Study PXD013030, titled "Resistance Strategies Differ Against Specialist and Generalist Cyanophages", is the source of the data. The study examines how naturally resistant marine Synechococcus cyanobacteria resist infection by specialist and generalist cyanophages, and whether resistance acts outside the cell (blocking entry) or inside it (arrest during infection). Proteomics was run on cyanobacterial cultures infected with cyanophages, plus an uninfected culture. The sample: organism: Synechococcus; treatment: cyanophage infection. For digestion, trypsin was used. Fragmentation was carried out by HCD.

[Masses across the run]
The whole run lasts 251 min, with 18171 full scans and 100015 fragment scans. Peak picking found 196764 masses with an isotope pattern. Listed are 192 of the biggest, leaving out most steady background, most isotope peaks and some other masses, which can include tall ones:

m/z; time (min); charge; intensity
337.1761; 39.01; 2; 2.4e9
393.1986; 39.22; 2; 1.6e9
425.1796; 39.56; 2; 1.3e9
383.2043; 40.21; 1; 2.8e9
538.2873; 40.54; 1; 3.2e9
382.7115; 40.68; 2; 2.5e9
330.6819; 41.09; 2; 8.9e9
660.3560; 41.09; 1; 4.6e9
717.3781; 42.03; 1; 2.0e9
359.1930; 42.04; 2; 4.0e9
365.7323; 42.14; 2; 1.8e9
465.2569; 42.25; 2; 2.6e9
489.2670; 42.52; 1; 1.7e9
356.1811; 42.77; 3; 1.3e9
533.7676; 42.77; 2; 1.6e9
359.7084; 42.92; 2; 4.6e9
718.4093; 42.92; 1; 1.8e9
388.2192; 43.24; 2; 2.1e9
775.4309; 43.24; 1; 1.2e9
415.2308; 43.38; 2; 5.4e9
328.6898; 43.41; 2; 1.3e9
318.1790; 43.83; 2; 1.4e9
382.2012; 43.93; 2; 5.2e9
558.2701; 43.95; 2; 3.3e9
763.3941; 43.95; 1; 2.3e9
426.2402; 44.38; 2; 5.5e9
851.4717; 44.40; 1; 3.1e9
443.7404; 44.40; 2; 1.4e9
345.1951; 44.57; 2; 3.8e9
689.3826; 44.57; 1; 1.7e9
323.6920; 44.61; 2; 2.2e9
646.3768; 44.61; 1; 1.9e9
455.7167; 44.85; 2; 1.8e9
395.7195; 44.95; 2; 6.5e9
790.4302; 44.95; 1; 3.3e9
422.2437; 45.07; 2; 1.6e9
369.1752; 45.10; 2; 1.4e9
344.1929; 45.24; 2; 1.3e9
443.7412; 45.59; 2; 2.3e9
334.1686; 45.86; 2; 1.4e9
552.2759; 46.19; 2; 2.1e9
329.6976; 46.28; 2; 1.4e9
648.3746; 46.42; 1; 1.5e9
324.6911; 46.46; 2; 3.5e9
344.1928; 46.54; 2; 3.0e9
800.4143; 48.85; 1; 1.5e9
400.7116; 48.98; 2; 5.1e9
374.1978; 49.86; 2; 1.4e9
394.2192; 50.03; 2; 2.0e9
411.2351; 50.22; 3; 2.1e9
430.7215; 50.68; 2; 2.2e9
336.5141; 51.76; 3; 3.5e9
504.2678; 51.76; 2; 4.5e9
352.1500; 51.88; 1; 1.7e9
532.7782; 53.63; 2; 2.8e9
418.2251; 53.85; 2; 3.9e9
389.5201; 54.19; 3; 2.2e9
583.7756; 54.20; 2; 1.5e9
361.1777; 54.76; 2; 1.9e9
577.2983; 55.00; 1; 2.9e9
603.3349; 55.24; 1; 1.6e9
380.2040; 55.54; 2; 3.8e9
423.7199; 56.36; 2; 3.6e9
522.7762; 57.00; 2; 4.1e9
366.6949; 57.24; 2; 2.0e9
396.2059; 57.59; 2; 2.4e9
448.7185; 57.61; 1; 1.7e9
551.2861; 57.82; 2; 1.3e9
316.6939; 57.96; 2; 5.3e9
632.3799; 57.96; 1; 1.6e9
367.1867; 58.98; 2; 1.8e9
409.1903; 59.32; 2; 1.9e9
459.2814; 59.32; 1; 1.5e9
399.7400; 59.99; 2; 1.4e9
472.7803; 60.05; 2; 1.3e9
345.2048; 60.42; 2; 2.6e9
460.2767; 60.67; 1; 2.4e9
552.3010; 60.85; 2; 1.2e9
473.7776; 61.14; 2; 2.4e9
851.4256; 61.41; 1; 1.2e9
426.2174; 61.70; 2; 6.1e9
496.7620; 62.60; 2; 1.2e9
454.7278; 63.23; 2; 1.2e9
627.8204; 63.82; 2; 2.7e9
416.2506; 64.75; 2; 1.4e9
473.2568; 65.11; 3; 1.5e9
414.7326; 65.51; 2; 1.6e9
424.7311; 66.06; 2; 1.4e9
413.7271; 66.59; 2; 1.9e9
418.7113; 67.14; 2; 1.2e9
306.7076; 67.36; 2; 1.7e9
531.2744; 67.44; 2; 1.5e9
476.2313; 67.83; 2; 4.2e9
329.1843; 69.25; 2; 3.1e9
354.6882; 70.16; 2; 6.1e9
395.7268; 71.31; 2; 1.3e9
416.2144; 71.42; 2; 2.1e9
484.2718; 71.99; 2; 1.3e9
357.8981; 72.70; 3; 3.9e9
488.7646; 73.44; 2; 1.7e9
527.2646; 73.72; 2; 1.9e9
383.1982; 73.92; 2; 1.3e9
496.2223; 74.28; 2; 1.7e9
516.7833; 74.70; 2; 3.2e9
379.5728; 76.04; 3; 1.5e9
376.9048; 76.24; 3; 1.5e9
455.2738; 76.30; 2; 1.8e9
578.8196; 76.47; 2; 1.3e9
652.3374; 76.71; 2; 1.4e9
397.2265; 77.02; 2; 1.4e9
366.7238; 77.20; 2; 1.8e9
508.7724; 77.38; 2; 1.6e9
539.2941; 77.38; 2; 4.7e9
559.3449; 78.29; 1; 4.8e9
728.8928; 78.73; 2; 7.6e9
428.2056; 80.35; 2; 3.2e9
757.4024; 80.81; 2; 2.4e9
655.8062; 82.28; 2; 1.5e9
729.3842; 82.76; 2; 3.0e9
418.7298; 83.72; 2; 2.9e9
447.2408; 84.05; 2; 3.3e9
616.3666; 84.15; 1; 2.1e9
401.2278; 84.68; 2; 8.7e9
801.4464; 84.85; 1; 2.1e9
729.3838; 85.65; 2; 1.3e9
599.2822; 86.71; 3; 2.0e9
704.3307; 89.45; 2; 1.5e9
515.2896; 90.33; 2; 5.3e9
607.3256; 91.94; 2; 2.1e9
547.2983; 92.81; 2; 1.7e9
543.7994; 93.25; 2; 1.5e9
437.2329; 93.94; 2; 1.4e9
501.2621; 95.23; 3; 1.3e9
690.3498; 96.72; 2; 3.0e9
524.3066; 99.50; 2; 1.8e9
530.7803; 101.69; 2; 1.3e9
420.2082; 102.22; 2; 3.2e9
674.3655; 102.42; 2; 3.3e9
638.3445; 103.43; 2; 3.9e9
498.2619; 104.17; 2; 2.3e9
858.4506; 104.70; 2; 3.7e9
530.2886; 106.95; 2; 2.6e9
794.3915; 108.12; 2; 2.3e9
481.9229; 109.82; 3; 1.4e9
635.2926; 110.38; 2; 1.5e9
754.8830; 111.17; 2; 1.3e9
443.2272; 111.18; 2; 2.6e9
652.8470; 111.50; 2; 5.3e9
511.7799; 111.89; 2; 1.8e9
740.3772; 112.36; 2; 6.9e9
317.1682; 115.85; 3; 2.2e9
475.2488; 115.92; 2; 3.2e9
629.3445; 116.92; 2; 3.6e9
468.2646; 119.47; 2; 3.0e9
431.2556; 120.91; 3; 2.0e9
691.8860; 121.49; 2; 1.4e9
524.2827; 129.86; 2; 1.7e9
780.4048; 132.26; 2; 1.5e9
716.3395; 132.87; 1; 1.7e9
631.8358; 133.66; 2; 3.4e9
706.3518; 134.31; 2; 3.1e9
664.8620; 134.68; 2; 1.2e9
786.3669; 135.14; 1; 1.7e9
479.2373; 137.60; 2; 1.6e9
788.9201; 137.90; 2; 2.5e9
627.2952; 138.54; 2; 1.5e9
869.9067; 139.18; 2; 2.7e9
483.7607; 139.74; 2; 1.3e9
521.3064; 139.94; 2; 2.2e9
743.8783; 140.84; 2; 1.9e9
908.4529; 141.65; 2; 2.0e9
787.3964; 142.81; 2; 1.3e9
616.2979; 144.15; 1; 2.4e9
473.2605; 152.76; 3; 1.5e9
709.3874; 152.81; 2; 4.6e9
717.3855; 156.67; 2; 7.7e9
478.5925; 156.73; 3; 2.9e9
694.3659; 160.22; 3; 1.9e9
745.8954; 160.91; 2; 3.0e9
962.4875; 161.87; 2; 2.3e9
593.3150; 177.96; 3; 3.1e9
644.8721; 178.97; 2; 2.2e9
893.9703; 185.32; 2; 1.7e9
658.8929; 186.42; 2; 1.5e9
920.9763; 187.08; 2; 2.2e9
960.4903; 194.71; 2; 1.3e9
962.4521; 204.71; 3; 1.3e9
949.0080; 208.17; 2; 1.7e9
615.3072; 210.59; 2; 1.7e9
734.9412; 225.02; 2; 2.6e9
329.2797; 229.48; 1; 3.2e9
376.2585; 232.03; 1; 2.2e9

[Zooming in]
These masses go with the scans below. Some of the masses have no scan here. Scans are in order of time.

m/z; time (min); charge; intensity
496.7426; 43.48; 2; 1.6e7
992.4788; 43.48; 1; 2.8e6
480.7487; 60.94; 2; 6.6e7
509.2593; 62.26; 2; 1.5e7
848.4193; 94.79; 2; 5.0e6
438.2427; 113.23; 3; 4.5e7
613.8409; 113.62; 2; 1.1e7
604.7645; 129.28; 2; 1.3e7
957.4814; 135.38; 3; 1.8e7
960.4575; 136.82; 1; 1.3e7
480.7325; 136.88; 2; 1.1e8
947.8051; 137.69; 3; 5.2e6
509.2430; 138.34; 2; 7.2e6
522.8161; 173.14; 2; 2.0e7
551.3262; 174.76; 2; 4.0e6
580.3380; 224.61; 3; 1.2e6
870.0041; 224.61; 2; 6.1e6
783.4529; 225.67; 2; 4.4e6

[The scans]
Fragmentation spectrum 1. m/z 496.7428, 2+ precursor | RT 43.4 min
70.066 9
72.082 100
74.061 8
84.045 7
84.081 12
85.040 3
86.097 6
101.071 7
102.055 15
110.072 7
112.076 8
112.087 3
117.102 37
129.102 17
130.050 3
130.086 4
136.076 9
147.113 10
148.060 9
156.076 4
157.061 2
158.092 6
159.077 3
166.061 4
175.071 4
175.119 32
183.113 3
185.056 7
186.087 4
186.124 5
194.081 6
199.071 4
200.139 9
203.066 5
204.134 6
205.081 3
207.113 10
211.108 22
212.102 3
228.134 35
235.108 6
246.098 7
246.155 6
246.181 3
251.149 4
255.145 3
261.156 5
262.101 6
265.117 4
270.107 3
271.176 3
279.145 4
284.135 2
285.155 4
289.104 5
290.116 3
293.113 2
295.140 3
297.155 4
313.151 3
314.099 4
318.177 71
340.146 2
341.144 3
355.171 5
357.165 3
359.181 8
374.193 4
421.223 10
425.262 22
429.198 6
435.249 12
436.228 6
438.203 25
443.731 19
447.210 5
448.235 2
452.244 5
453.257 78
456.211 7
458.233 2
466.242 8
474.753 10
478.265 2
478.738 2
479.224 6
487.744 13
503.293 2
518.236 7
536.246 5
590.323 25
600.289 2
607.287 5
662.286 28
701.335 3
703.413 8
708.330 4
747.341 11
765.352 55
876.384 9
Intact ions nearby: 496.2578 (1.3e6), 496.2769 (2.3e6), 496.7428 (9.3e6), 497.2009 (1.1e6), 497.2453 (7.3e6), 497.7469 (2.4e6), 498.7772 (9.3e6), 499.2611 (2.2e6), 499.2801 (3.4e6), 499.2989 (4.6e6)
Annotated peaks: 147.113 is y1, 204.134 is y2, 261.156 is y3, 318.177 is y4, 536.246 is y5, 607.287 is y6, 708.330 is y7, 765.352 is y8, 447.210 is y9++, 228.134 is b2, 285.155 is b3, 129.102 is y1-H2O, 130.086 is y1-NH3, 186.124 is y2-H2O, 747.341 is y8-H2O, 876.384 is y9-NH3, 438.203 is y9-H2O++, 211.108 is b2-NH3, 200.139 is a2, 72.082 is Imm-V, 74.061 is Imm-T, 84.045 is Imm-Q-NH3, 84.081 is Imm-K-NH3, 101.071 is Imm-Q
Suggested sequence: VQGTAW[Dioxidation]GGGK - 90%

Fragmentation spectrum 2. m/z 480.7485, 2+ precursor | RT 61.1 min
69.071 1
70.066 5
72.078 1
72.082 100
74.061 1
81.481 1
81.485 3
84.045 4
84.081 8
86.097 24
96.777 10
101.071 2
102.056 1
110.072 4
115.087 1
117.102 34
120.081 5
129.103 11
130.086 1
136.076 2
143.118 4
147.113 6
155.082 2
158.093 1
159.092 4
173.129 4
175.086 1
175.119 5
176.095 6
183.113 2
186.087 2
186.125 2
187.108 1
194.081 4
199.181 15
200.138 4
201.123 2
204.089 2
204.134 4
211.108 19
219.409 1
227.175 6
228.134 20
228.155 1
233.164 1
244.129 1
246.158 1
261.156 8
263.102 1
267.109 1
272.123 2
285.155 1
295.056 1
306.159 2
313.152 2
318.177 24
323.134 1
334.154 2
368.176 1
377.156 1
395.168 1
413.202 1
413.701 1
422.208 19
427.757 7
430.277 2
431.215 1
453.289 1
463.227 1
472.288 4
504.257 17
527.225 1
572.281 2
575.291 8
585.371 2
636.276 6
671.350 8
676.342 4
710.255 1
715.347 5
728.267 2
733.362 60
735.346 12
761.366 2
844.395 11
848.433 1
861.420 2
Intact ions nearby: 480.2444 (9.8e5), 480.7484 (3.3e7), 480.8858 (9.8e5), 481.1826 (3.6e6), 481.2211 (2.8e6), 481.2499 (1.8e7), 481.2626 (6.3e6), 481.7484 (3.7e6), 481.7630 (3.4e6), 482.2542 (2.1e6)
Against scan 1, the neutral mass is about 31.99 Da lighter. Recurring here: that scan's b2, b3, y1, y2, y3 and y4. Shifted by that mass, divided by the ion's charge: that scan's y5 to 504.257, y6 to 575.291, y7 to 676.342, y8 to 733.362, y9++ to 431.215.
Annotated peaks: 147.113 is y1, 204.134 is y2, 261.156 is y3, 318.177 is y4, 504.257 is y5, 575.291 is y6, 676.342 is y7, 733.362 is y8, 861.420 is y9, 431.215 is y9++, 228.134 is b2, 285.155 is b3, 129.103 is y1-H2O, 130.086 is y1-NH3, 186.125 is y2-H2O, 187.108 is y2-NH3, 244.129 is y3-NH3, 715.347 is y8-H2O, 844.395 is y9-NH3, 422.208 is y9-H2O++, 211.108 is b2-NH3, 200.138 is a2, 158.093 is int(QG-CO), 186.087 is int(QG), 72.082 is Imm-V, 74.061 is Imm-T, 84.045 is Imm-Q-NH3, 84.081 is Imm-K-NH3, 101.071 is Imm-Q, 159.092 is Imm-W
Suggested sequence: VQGTAWGGGK - 99%

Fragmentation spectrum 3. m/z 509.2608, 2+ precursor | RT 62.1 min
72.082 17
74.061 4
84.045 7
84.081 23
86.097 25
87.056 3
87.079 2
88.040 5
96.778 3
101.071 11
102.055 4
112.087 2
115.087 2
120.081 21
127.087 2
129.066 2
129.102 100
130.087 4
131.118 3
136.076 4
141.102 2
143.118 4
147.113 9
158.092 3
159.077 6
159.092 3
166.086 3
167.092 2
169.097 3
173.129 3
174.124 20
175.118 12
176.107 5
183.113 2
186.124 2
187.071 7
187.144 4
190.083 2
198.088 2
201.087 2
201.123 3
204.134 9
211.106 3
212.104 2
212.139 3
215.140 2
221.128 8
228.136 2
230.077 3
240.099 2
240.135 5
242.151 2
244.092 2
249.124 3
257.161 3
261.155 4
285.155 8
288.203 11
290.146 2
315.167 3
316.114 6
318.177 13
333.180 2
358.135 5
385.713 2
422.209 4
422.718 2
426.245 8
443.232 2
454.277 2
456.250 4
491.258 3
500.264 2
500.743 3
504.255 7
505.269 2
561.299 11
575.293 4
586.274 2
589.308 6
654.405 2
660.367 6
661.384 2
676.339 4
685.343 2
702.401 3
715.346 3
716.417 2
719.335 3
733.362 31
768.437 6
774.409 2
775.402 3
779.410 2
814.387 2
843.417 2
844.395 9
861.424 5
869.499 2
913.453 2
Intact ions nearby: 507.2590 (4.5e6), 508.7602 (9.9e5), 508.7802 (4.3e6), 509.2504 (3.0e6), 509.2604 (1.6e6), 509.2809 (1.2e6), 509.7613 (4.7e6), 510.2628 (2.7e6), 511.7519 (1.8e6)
Compared with scan 2, the neutral mass is about 57.02 Da heavier. The peaks in common include scan 2's y2, y3, y4, y5, y6, y7, y8 and y9. Moved by the same mass: scan 2's b2 to 285.155.
Annotated peaks: 147.113 is y1, 204.134 is y2, 261.155 is y3, 318.177 is y4, 504.255 is y5, 575.293 is y6, 676.339 is y7, 733.362 is y8, 861.424 is y9, 285.155 is b2, 814.387 is b8, 130.087 is y1-NH3, 186.124 is y2-H2O, 715.346 is y8-H2O, 843.417 is y9-H2O, 844.395 is y9-NH3, 422.209 is y9-H2O++, 129.102 is a1, 257.161 is a2, 500.743 is precursor-NH3++, 159.077 is int(GT), 72.082 is Imm-V, 74.061 is Imm-T, 84.045 is Imm-Q-NH3, 84.081 is Imm-K-NH3, 101.071 is Imm-Q, 159.092 is Imm-W
Suggested sequence: [Carbamidomethyl]-VQGTAWGGGK - 90%

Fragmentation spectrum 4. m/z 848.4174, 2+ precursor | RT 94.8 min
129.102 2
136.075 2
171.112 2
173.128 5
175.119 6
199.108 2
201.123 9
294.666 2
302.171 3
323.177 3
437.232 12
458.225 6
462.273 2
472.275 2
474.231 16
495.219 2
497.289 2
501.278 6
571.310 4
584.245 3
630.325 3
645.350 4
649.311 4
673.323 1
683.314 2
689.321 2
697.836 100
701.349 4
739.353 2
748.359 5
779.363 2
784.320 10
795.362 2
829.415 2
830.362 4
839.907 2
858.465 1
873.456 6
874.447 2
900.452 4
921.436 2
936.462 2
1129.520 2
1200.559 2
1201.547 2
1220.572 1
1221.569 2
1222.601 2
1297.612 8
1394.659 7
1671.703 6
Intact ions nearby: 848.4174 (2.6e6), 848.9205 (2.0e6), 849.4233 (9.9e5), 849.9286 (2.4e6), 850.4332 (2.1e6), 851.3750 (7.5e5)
Annotated peaks: 175.119 is y1, 474.231 is y4, 630.325 is y6, 829.415 is y8, 900.452 is y9, 1129.520 is y11, 1200.559 is y12, 1297.612 is y13, 649.311 is y13++, 1394.659 is y14, 697.836 is y14++, 748.359 is y15++, 201.123 is b2, 302.171 is b3, 1222.601 is b13, 689.321 is y14-NH3++, 739.353 is y15-H2O++, 779.363 is b8-NH3, 173.128 is a2, 839.907 is precursor-NH3++, 171.112 is int(TP-CO), 199.108 is int(TP), 495.219 is int(PPAND)
Suggested sequence: SLTPPANDAQAGVPSDR - 99%

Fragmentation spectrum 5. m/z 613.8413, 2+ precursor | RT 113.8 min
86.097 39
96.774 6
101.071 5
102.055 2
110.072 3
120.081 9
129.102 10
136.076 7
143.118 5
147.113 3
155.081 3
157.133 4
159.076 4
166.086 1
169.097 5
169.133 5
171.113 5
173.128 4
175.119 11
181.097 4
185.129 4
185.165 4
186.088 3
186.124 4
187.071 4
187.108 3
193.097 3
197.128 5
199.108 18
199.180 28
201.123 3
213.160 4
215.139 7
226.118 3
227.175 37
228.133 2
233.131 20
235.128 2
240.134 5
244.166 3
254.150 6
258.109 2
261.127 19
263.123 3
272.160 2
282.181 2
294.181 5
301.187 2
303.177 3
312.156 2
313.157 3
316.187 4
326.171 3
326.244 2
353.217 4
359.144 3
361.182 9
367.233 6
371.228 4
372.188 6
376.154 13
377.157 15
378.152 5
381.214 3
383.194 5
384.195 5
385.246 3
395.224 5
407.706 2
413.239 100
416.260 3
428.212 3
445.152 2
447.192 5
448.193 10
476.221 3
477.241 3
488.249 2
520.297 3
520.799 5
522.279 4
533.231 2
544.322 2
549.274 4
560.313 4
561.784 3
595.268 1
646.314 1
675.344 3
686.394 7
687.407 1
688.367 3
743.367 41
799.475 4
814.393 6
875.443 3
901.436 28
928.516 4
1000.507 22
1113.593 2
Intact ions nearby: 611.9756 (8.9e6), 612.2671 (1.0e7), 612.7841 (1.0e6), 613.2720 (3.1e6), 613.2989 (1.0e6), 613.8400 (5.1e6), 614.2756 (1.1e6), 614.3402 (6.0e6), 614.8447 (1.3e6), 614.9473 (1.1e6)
Annotated peaks: 175.119 is y1, 303.177 is y2, 416.260 is y3, 544.322 is y4, 686.394 is y6, 799.475 is y7, 928.516 is y8, 1113.593 is y10, 171.113 is b2, 428.212 is b4, 143.118 is a2, 86.097 is Imm-L/I, 101.071 is Imm-Q, 102.055 is Imm-E
Suggested sequence: IGQEIAAQLQR - 90%

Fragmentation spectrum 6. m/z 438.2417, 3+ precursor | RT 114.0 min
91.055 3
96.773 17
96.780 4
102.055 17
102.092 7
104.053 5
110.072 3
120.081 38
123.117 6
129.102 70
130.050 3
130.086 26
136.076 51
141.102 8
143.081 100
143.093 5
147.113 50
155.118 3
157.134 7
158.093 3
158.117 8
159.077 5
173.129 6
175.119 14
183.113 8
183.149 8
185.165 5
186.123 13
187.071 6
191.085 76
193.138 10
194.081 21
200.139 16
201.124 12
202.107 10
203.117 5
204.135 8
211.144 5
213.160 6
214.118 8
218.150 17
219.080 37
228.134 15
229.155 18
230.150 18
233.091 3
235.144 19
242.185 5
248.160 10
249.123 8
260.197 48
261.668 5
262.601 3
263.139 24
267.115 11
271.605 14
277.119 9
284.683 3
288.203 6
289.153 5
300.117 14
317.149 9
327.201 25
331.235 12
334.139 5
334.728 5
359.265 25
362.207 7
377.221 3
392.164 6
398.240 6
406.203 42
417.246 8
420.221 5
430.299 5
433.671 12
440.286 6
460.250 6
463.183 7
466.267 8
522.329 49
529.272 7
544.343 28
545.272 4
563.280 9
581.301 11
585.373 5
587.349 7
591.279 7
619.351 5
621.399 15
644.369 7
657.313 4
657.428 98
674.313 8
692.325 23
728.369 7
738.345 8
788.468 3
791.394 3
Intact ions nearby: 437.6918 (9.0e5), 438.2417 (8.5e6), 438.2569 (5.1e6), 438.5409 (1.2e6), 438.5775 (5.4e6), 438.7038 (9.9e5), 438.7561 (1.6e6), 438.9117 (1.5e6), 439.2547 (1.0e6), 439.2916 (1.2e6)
Annotated peaks: -
Suggested sequence: unassigned

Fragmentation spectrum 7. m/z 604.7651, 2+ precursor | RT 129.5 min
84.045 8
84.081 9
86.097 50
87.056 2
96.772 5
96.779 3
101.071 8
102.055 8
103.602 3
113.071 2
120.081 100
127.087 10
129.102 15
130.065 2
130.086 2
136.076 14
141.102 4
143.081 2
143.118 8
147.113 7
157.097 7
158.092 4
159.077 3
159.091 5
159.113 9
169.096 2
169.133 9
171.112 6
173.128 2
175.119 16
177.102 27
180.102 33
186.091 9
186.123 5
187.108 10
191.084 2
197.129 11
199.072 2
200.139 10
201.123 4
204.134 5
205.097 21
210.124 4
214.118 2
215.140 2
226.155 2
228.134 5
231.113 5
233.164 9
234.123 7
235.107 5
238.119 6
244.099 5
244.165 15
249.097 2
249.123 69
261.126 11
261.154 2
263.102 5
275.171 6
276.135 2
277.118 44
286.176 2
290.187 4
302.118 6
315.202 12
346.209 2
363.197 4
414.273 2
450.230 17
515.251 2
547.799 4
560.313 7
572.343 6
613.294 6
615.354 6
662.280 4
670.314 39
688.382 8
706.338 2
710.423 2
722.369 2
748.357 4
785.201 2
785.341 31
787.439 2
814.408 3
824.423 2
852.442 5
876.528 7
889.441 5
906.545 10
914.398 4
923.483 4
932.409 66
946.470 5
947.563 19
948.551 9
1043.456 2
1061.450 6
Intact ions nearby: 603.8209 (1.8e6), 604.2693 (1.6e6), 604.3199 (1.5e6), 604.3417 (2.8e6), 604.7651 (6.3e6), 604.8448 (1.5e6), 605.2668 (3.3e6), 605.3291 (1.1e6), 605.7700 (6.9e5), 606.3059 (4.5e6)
Annotated peaks: 175.119 is y1, 363.197 is y3, 450.230 is y4, 613.294 is y5, 670.314 is y6, 785.341 is y7, 932.409 is y8, 1061.450 is y9, 277.118 is b2, 158.092 is y1-NH3, 914.398 is y8-H2O, 249.123 is a2, 235.107 is int(FD-CO), 263.102 is int(FD), 84.045 is Imm-E-H2O, 102.055 is Imm-E, 120.081 is Imm-F, 136.076 is Imm-Y
Suggested sequence: FEFDGYSSTR - 99%

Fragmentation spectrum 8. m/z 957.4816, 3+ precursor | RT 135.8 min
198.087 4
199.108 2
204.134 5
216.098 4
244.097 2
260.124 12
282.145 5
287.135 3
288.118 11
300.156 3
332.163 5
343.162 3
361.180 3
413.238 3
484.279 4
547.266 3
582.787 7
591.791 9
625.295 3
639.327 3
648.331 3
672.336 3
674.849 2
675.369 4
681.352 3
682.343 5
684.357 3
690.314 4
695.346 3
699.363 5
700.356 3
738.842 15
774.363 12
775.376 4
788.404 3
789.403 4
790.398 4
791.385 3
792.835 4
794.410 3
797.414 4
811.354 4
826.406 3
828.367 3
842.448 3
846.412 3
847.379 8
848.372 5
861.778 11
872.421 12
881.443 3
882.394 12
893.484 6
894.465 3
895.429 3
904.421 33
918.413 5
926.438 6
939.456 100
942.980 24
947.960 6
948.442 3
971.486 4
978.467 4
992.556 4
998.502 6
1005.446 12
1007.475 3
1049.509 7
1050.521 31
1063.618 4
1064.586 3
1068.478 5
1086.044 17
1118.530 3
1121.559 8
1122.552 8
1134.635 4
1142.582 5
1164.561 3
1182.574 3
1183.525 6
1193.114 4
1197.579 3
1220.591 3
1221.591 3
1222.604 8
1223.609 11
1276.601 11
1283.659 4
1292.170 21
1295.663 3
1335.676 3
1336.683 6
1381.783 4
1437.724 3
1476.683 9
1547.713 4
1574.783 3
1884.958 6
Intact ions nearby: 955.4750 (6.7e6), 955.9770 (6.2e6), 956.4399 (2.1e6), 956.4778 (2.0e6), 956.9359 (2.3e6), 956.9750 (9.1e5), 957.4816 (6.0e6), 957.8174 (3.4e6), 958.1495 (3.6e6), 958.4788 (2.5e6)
Annotated peaks: 695.346 is y5, 794.410 is y6, 893.484 is y7, 992.556 is y8, 1134.635 is y10, 1574.783 is y14, 894.465 is y16++, 1884.958 is y17, 942.980 is y17++, 1050.521 is y19++, 1086.044 is y20++, 1142.582 is y21++, 1193.114 is y22++, 1292.170 is y24++, 861.778 is y24+++, 288.118 is b2, 700.356 is b6, 1197.579 is b11, 904.421 is b17++, 998.502 is y18-NH3++, 1283.659 is y24-NH3++, 682.343 is b6-H2O, 895.429 is b17-H2O++, 260.124 is a2, 282.145 is int(PTT-H2O), 287.135 is int(ASQ), 300.156 is int(PTT), 413.238 is int(PTTL), 484.279 is int(PTTLA)
Suggested sequence: [Carbamidomethyl]-TEPTTLASQPNVDTSHAAVVVQQTYR - 60%; TE[Carbamidomethyl]PTTLASQPNVDTSHAAVVVQQTYR - 15%
The site of the modification is ambiguous.

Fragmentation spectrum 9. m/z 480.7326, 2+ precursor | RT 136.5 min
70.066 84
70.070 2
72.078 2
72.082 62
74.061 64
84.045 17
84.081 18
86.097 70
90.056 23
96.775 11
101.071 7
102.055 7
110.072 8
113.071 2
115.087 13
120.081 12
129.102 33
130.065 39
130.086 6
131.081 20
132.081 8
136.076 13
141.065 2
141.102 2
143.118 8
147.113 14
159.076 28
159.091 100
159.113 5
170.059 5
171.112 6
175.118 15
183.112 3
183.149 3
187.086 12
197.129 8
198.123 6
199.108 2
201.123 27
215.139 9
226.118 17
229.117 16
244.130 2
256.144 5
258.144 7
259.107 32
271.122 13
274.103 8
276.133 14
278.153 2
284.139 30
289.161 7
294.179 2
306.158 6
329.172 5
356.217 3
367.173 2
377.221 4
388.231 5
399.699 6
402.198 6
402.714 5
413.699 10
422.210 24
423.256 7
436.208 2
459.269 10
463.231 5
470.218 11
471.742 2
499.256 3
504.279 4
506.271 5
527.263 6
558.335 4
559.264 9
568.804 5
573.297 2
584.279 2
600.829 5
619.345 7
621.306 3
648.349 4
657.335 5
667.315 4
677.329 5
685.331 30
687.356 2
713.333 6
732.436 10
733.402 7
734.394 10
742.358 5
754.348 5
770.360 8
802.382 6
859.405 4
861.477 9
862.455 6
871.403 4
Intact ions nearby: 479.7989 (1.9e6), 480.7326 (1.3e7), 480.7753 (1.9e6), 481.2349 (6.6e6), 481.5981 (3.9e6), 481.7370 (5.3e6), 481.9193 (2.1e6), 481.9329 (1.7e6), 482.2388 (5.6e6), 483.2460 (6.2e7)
Annotated peaks: 90.056 is y1, 276.133 is y2, 559.264 is y4, 687.356 is y5, 802.382 is y6, 859.405 is y7, 159.076 is b2, 274.103 is b3, 402.198 is b4, 499.256 is b5, 685.331 is b6, 871.403 is b7, 436.208 is b7++, 141.065 is b2-H2O, 667.315 is b6-H2O, 74.061 is a1, 131.081 is a2, 657.335 is a6, 470.218 is int(PWW), 527.263 is int(DKPW), 70.066 is Imm-P, 84.081 is Imm-K-NH3, 159.091 is Imm-W
Suggested sequence: TGDKPWWA - 99%

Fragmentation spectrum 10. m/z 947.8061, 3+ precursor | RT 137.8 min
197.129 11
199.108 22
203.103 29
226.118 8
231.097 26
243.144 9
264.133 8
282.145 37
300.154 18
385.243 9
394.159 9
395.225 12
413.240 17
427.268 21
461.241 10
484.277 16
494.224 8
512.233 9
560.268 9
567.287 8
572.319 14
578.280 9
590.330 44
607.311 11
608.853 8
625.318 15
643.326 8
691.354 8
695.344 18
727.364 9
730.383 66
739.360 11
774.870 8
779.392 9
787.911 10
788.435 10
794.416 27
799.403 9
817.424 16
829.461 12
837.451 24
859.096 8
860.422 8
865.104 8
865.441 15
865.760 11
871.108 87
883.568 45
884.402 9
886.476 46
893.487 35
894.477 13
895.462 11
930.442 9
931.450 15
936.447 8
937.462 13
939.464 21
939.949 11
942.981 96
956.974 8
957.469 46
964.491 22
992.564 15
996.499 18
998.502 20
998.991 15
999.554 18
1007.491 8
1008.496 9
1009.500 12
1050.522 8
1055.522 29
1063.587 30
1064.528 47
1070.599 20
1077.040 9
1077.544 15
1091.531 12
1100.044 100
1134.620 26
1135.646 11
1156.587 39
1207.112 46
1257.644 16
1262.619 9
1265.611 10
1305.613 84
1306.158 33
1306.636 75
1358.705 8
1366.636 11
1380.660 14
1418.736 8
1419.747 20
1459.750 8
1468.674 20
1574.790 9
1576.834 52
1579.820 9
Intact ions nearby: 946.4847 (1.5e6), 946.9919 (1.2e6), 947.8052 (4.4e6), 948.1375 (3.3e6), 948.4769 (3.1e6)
Annotated peaks: 567.287 is y4, 695.344 is y5, 794.416 is y6, 893.487 is y7, 992.564 is y8, 1063.587 is y9, 1134.620 is y10, 1358.705 is y12, 1459.750 is y13, 730.383 is y13++, 1574.790 is y14, 787.911 is y14++, 837.451 is y15++, 942.981 is y17++, 1064.528 is y19++, 1100.044 is y20++, 1156.587 is y21++, 1207.112 is y22++, 1257.644 is y23++, 1306.158 is y24++, 871.108 is y24+++, 231.097 is b2, 643.326 is b6, 957.469 is b9, 779.392 is y14-NH3++, 998.502 is y18-NH3++, 1055.522 is y19-H2O++, 1091.531 is y20-NH3++, 512.233 is b5-H2O, 625.318 is b6-H2O, 203.103 is a2, 300.154 is a3, 199.108 is int(PT), 226.118 is int(QP), 413.240 is int(PTTL), 484.277 is int(PTTLA)
Suggested sequence: TEPTTLAS[Formyl]QPNVDTSHAAVVVQQTYR - 85%

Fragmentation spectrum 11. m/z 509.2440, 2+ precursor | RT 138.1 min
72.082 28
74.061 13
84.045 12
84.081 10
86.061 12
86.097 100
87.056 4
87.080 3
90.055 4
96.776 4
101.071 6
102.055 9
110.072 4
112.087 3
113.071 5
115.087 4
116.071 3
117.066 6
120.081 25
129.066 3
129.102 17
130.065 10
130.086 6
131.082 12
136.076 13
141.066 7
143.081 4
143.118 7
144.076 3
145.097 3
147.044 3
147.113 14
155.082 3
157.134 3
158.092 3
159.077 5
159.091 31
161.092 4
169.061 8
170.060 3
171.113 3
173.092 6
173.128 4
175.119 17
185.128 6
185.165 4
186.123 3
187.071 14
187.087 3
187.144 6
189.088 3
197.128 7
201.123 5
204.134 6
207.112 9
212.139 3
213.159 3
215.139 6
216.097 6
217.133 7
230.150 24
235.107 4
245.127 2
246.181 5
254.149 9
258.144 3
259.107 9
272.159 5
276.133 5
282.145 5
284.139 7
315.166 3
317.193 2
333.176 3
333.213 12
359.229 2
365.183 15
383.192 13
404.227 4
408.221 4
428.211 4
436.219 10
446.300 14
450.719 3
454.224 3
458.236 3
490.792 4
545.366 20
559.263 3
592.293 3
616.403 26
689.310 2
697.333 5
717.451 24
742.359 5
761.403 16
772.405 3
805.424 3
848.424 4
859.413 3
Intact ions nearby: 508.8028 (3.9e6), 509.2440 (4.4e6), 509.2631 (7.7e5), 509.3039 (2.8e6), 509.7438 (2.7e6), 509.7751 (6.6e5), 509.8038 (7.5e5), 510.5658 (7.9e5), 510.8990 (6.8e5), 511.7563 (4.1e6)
Annotated peaks: 90.055 is y1, 276.133 is y2, 559.263 is y4, 859.413 is y7, 159.077 is b1, 216.097 is b2, 742.359 is b6, 131.082 is a1, 74.061 is Imm-T, 84.081 is Imm-K-NH3, 159.091 is Imm-W
Suggested sequence: [Carbamidomethyl]-TGDKPWWA - 35%

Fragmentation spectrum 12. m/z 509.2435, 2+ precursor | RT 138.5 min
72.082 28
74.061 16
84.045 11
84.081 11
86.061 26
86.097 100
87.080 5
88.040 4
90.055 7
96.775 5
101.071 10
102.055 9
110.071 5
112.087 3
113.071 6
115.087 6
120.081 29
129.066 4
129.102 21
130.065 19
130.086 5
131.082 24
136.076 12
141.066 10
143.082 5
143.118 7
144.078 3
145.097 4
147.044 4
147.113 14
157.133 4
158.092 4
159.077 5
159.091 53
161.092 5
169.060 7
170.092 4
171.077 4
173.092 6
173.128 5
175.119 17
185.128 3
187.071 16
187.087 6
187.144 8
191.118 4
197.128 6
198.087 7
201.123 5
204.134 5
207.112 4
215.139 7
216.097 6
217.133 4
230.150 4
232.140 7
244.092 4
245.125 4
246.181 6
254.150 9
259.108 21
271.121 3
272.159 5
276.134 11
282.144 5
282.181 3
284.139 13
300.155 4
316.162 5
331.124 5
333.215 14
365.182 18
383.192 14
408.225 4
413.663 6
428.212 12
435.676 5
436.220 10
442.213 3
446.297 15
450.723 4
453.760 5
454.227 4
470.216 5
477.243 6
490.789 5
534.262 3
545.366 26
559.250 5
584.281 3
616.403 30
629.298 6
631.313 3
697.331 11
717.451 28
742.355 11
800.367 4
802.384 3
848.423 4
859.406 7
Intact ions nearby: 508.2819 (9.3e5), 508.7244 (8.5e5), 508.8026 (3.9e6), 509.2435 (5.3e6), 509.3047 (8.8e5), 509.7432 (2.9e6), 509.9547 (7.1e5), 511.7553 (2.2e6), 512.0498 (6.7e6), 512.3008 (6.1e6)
Annotated peaks: -
Suggested sequence: none found

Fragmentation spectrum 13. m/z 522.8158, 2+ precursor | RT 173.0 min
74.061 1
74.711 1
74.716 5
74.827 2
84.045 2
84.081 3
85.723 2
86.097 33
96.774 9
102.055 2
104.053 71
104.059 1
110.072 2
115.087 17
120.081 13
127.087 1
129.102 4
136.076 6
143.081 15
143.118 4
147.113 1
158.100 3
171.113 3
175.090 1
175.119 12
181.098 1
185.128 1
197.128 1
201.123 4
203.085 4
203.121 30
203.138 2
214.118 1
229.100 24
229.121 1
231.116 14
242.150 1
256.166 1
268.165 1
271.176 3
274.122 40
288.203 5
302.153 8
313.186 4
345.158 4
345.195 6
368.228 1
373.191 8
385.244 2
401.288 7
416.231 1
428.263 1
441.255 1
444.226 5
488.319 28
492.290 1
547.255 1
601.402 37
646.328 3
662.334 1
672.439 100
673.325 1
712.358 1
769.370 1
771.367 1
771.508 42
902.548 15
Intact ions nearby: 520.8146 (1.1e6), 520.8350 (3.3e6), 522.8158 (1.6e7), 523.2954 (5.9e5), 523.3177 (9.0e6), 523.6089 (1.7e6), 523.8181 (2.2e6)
Annotated peaks: 175.119 is y1, 288.203 is y2, 401.288 is y3, 488.319 is y4, 601.402 is y5, 672.439 is y6, 771.508 is y7, 902.548 is y8, 143.081 is b2, 274.122 is b3, 373.191 is b4, 444.226 is b5, 271.176 is y2-NH3, 115.087 is a2, 345.195 is a4, 416.231 is a5, 143.118 is int(VA-CO), 171.113 is int(VA), 175.090 is int(AM-CO), 185.128 is int(AL), 201.123 is int(LS), 203.085 is int(AM), 203.121 is int(MV-CO), 231.116 is int(MV), 302.153 is int(AMV), 385.244 is int(ALSL), 86.097 is Imm-L/I, 104.053 is Imm-M
Suggested sequence: AAMVALSLLR - 99%

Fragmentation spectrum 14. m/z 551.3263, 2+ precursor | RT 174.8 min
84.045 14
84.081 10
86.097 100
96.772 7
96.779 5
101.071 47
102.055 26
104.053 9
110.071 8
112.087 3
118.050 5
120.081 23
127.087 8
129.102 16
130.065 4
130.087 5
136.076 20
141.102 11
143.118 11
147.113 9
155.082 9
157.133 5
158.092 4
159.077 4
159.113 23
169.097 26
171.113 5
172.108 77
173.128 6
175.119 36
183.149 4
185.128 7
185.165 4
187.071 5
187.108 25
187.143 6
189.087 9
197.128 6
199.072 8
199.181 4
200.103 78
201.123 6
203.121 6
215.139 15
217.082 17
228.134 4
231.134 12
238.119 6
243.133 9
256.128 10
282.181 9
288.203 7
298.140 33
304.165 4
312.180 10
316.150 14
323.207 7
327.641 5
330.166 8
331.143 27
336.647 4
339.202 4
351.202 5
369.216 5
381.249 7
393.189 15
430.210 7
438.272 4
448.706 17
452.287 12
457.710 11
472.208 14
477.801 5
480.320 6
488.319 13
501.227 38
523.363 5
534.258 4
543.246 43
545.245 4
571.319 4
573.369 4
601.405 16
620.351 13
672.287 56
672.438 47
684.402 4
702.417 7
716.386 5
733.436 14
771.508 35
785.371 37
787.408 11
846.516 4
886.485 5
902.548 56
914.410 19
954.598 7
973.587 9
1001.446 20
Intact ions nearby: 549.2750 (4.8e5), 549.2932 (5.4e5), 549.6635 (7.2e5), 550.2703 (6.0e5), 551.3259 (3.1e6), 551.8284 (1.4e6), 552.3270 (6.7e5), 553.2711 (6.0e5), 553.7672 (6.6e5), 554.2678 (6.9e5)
Compared with scan 13, the neutral mass is about 57.02 Da heavier. Recurring here: that scan's y1, y2, y4, y5, y6, y7 and y8. Shifted by that mass: that scan's b2 to 200.103, b3 to 331.143, b4 to 430.210.
Annotated peaks: 175.119 is y1, 288.203 is y2, 488.319 is y4, 601.405 is y5, 672.438 is y6, 771.508 is y7, 902.548 is y8, 973.587 is y9, 200.103 is b2, 331.143 is b3, 430.210 is b4, 158.092 is y1-NH3, 101.071 is a1, 172.108 is a2, 86.097 is Imm-L/I, 104.053 is Imm-M, 112.087 is Imm-R-NH3
Suggested sequence: [Carbamidomethyl]-AAMVALSLLR - 85%

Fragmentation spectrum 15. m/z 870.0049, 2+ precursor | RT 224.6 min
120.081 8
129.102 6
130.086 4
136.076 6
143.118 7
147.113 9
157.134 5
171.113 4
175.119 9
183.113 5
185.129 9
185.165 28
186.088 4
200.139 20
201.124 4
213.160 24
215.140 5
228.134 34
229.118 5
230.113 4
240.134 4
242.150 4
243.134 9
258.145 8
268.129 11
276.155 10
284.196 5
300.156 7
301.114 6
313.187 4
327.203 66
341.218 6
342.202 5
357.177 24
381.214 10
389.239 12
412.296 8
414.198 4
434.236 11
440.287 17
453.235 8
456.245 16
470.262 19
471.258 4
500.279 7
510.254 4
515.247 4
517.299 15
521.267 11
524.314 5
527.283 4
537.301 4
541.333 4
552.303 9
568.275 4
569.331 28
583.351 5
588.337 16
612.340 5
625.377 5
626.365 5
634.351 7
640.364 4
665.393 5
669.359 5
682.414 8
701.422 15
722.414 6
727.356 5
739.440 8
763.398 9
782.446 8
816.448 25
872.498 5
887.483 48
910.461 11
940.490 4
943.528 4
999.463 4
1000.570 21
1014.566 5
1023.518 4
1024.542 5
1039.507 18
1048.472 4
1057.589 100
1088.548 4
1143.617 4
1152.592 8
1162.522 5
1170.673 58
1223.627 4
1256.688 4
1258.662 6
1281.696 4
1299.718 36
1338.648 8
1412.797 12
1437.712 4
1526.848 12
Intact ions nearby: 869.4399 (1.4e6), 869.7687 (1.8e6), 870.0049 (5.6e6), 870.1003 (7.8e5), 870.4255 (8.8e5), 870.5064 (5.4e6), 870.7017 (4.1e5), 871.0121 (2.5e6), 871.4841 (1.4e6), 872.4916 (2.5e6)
Annotated peaks: 147.113 is y1, 276.155 is y2, 389.239 is y3, 517.299 is y4, 588.337 is y5, 701.422 is y6, 816.448 is y7, 887.483 is y8, 1000.570 is y9, 1057.589 is y10, 1170.673 is y11, 1299.718 is y12, 1412.797 is y13, 1526.848 is y14, 213.160 is b2, 327.203 is b3, 440.287 is b4, 569.331 is b5, 682.414 is b6, 739.440 is b7, 129.102 is y1-H2O, 130.086 is y1-NH3, 258.145 is y2-H2O, 1281.696 is y12-H2O, 552.303 is b5-NH3, 665.393 is b6-NH3, 722.414 is b7-NH3, 185.165 is a2, 541.333 is a5, 143.118 is int(LG-CO), 157.134 is int(LA-CO), 171.113 is int(LG), 185.129 is int(LA), 200.139 is int(IN-CO), 201.124 is int(DL-CO), 215.140 is int(LE-CO), 228.134 is int(IN), 229.118 is int(DL), 242.150 is int(QI), 243.134 is int(LE), 284.196 is int(LGL), 300.156 is int(ELG), 313.187 is int(LAQ), 341.218 is int(INL), 357.177 is int(NLE), 470.262 is int(INLE)
Suggested sequence: VINLELGLADLAQIEK - 99%

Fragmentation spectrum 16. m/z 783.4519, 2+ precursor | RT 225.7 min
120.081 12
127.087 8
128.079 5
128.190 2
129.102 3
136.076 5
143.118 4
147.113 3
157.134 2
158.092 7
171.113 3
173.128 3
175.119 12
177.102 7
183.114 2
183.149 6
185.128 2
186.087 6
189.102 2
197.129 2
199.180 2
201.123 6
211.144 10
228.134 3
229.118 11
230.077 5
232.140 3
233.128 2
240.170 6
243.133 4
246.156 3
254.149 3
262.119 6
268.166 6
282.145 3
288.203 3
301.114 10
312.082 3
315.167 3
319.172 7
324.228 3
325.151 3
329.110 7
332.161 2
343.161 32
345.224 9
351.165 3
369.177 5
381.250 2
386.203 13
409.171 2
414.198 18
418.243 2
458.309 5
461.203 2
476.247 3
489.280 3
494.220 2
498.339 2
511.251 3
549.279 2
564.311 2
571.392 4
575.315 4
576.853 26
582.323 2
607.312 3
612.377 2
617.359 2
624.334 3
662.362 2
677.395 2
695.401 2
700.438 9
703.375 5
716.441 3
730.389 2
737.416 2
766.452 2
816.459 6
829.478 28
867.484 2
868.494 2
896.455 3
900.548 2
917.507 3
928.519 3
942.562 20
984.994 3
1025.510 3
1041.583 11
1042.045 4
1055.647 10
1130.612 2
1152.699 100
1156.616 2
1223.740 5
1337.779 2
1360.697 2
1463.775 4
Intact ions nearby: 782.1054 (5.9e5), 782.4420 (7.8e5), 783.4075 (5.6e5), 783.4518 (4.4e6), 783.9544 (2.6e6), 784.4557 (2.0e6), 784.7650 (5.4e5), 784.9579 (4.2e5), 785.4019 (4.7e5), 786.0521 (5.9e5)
Annotated peaks: 175.119 is y1, 288.203 is y2, 345.224 is y3, 458.309 is y4, 571.392 is y5, 700.438 is y6, 829.478 is y7, 942.562 is y8, 1055.647 is y9, 1152.699 is y10, 576.853 is y10++, 1223.740 is y11, 612.377 is y11++, 1337.779 is y12, 229.118 is b2, 343.161 is b3, 414.198 is b4, 511.251 is b5, 624.334 is b6, 737.416 is b7, 158.092 is y1-NH3, 325.151 is b3-H2O, 494.220 is b5-NH3, 607.312 is b6-NH3, 201.123 is a2, 315.167 is a3, 386.203 is a4, 143.118 is int(LG-CO), 171.113 is int(LG), 183.149 is int(PL-CO), 186.087 is int(NA), 211.144 is int(PL), 230.077 is int(DN), 243.133 is int(IE), 301.114 is int(DNA), 324.228 is int(PLI), 695.401 is int(PLIEEI)
Suggested sequence: LDNAPLIEEILGLR - 99%

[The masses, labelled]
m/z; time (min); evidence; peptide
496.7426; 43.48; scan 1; VQGTAW[Dioxidation]GGGK
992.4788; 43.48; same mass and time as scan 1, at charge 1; VQGTAW[Dioxidation]GGGK
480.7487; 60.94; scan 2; VQGTAWGGGK
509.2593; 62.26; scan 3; [Carbamidomethyl]-VQGTAWGGGK
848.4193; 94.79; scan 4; SLTPPANDAQAGVPSDR
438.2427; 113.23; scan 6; unassigned
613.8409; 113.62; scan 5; IGQEIAAQLQR
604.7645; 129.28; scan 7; FEFDGYSSTR
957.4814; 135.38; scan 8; [Carbamidomethyl]-TEPTTLASQPNVDTSHAAVVVQQTYR (uncertain)
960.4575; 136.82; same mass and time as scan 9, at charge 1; TGDKPWWA
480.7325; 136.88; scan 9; TGDKPWWA
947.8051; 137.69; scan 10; TEPTTLAS[Formyl]QPNVDTSHAAVVVQQTYR
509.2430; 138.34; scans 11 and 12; [Carbamidomethyl]-TGDKPWWA (only a guess)
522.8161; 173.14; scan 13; AAMVALSLLR
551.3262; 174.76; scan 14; [Carbamidomethyl]-AAMVALSLLR
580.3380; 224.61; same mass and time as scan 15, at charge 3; VINLELGLADLAQIEK
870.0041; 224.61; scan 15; VINLELGLADLAQIEK
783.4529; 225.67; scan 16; LDNAPLIEEILGLR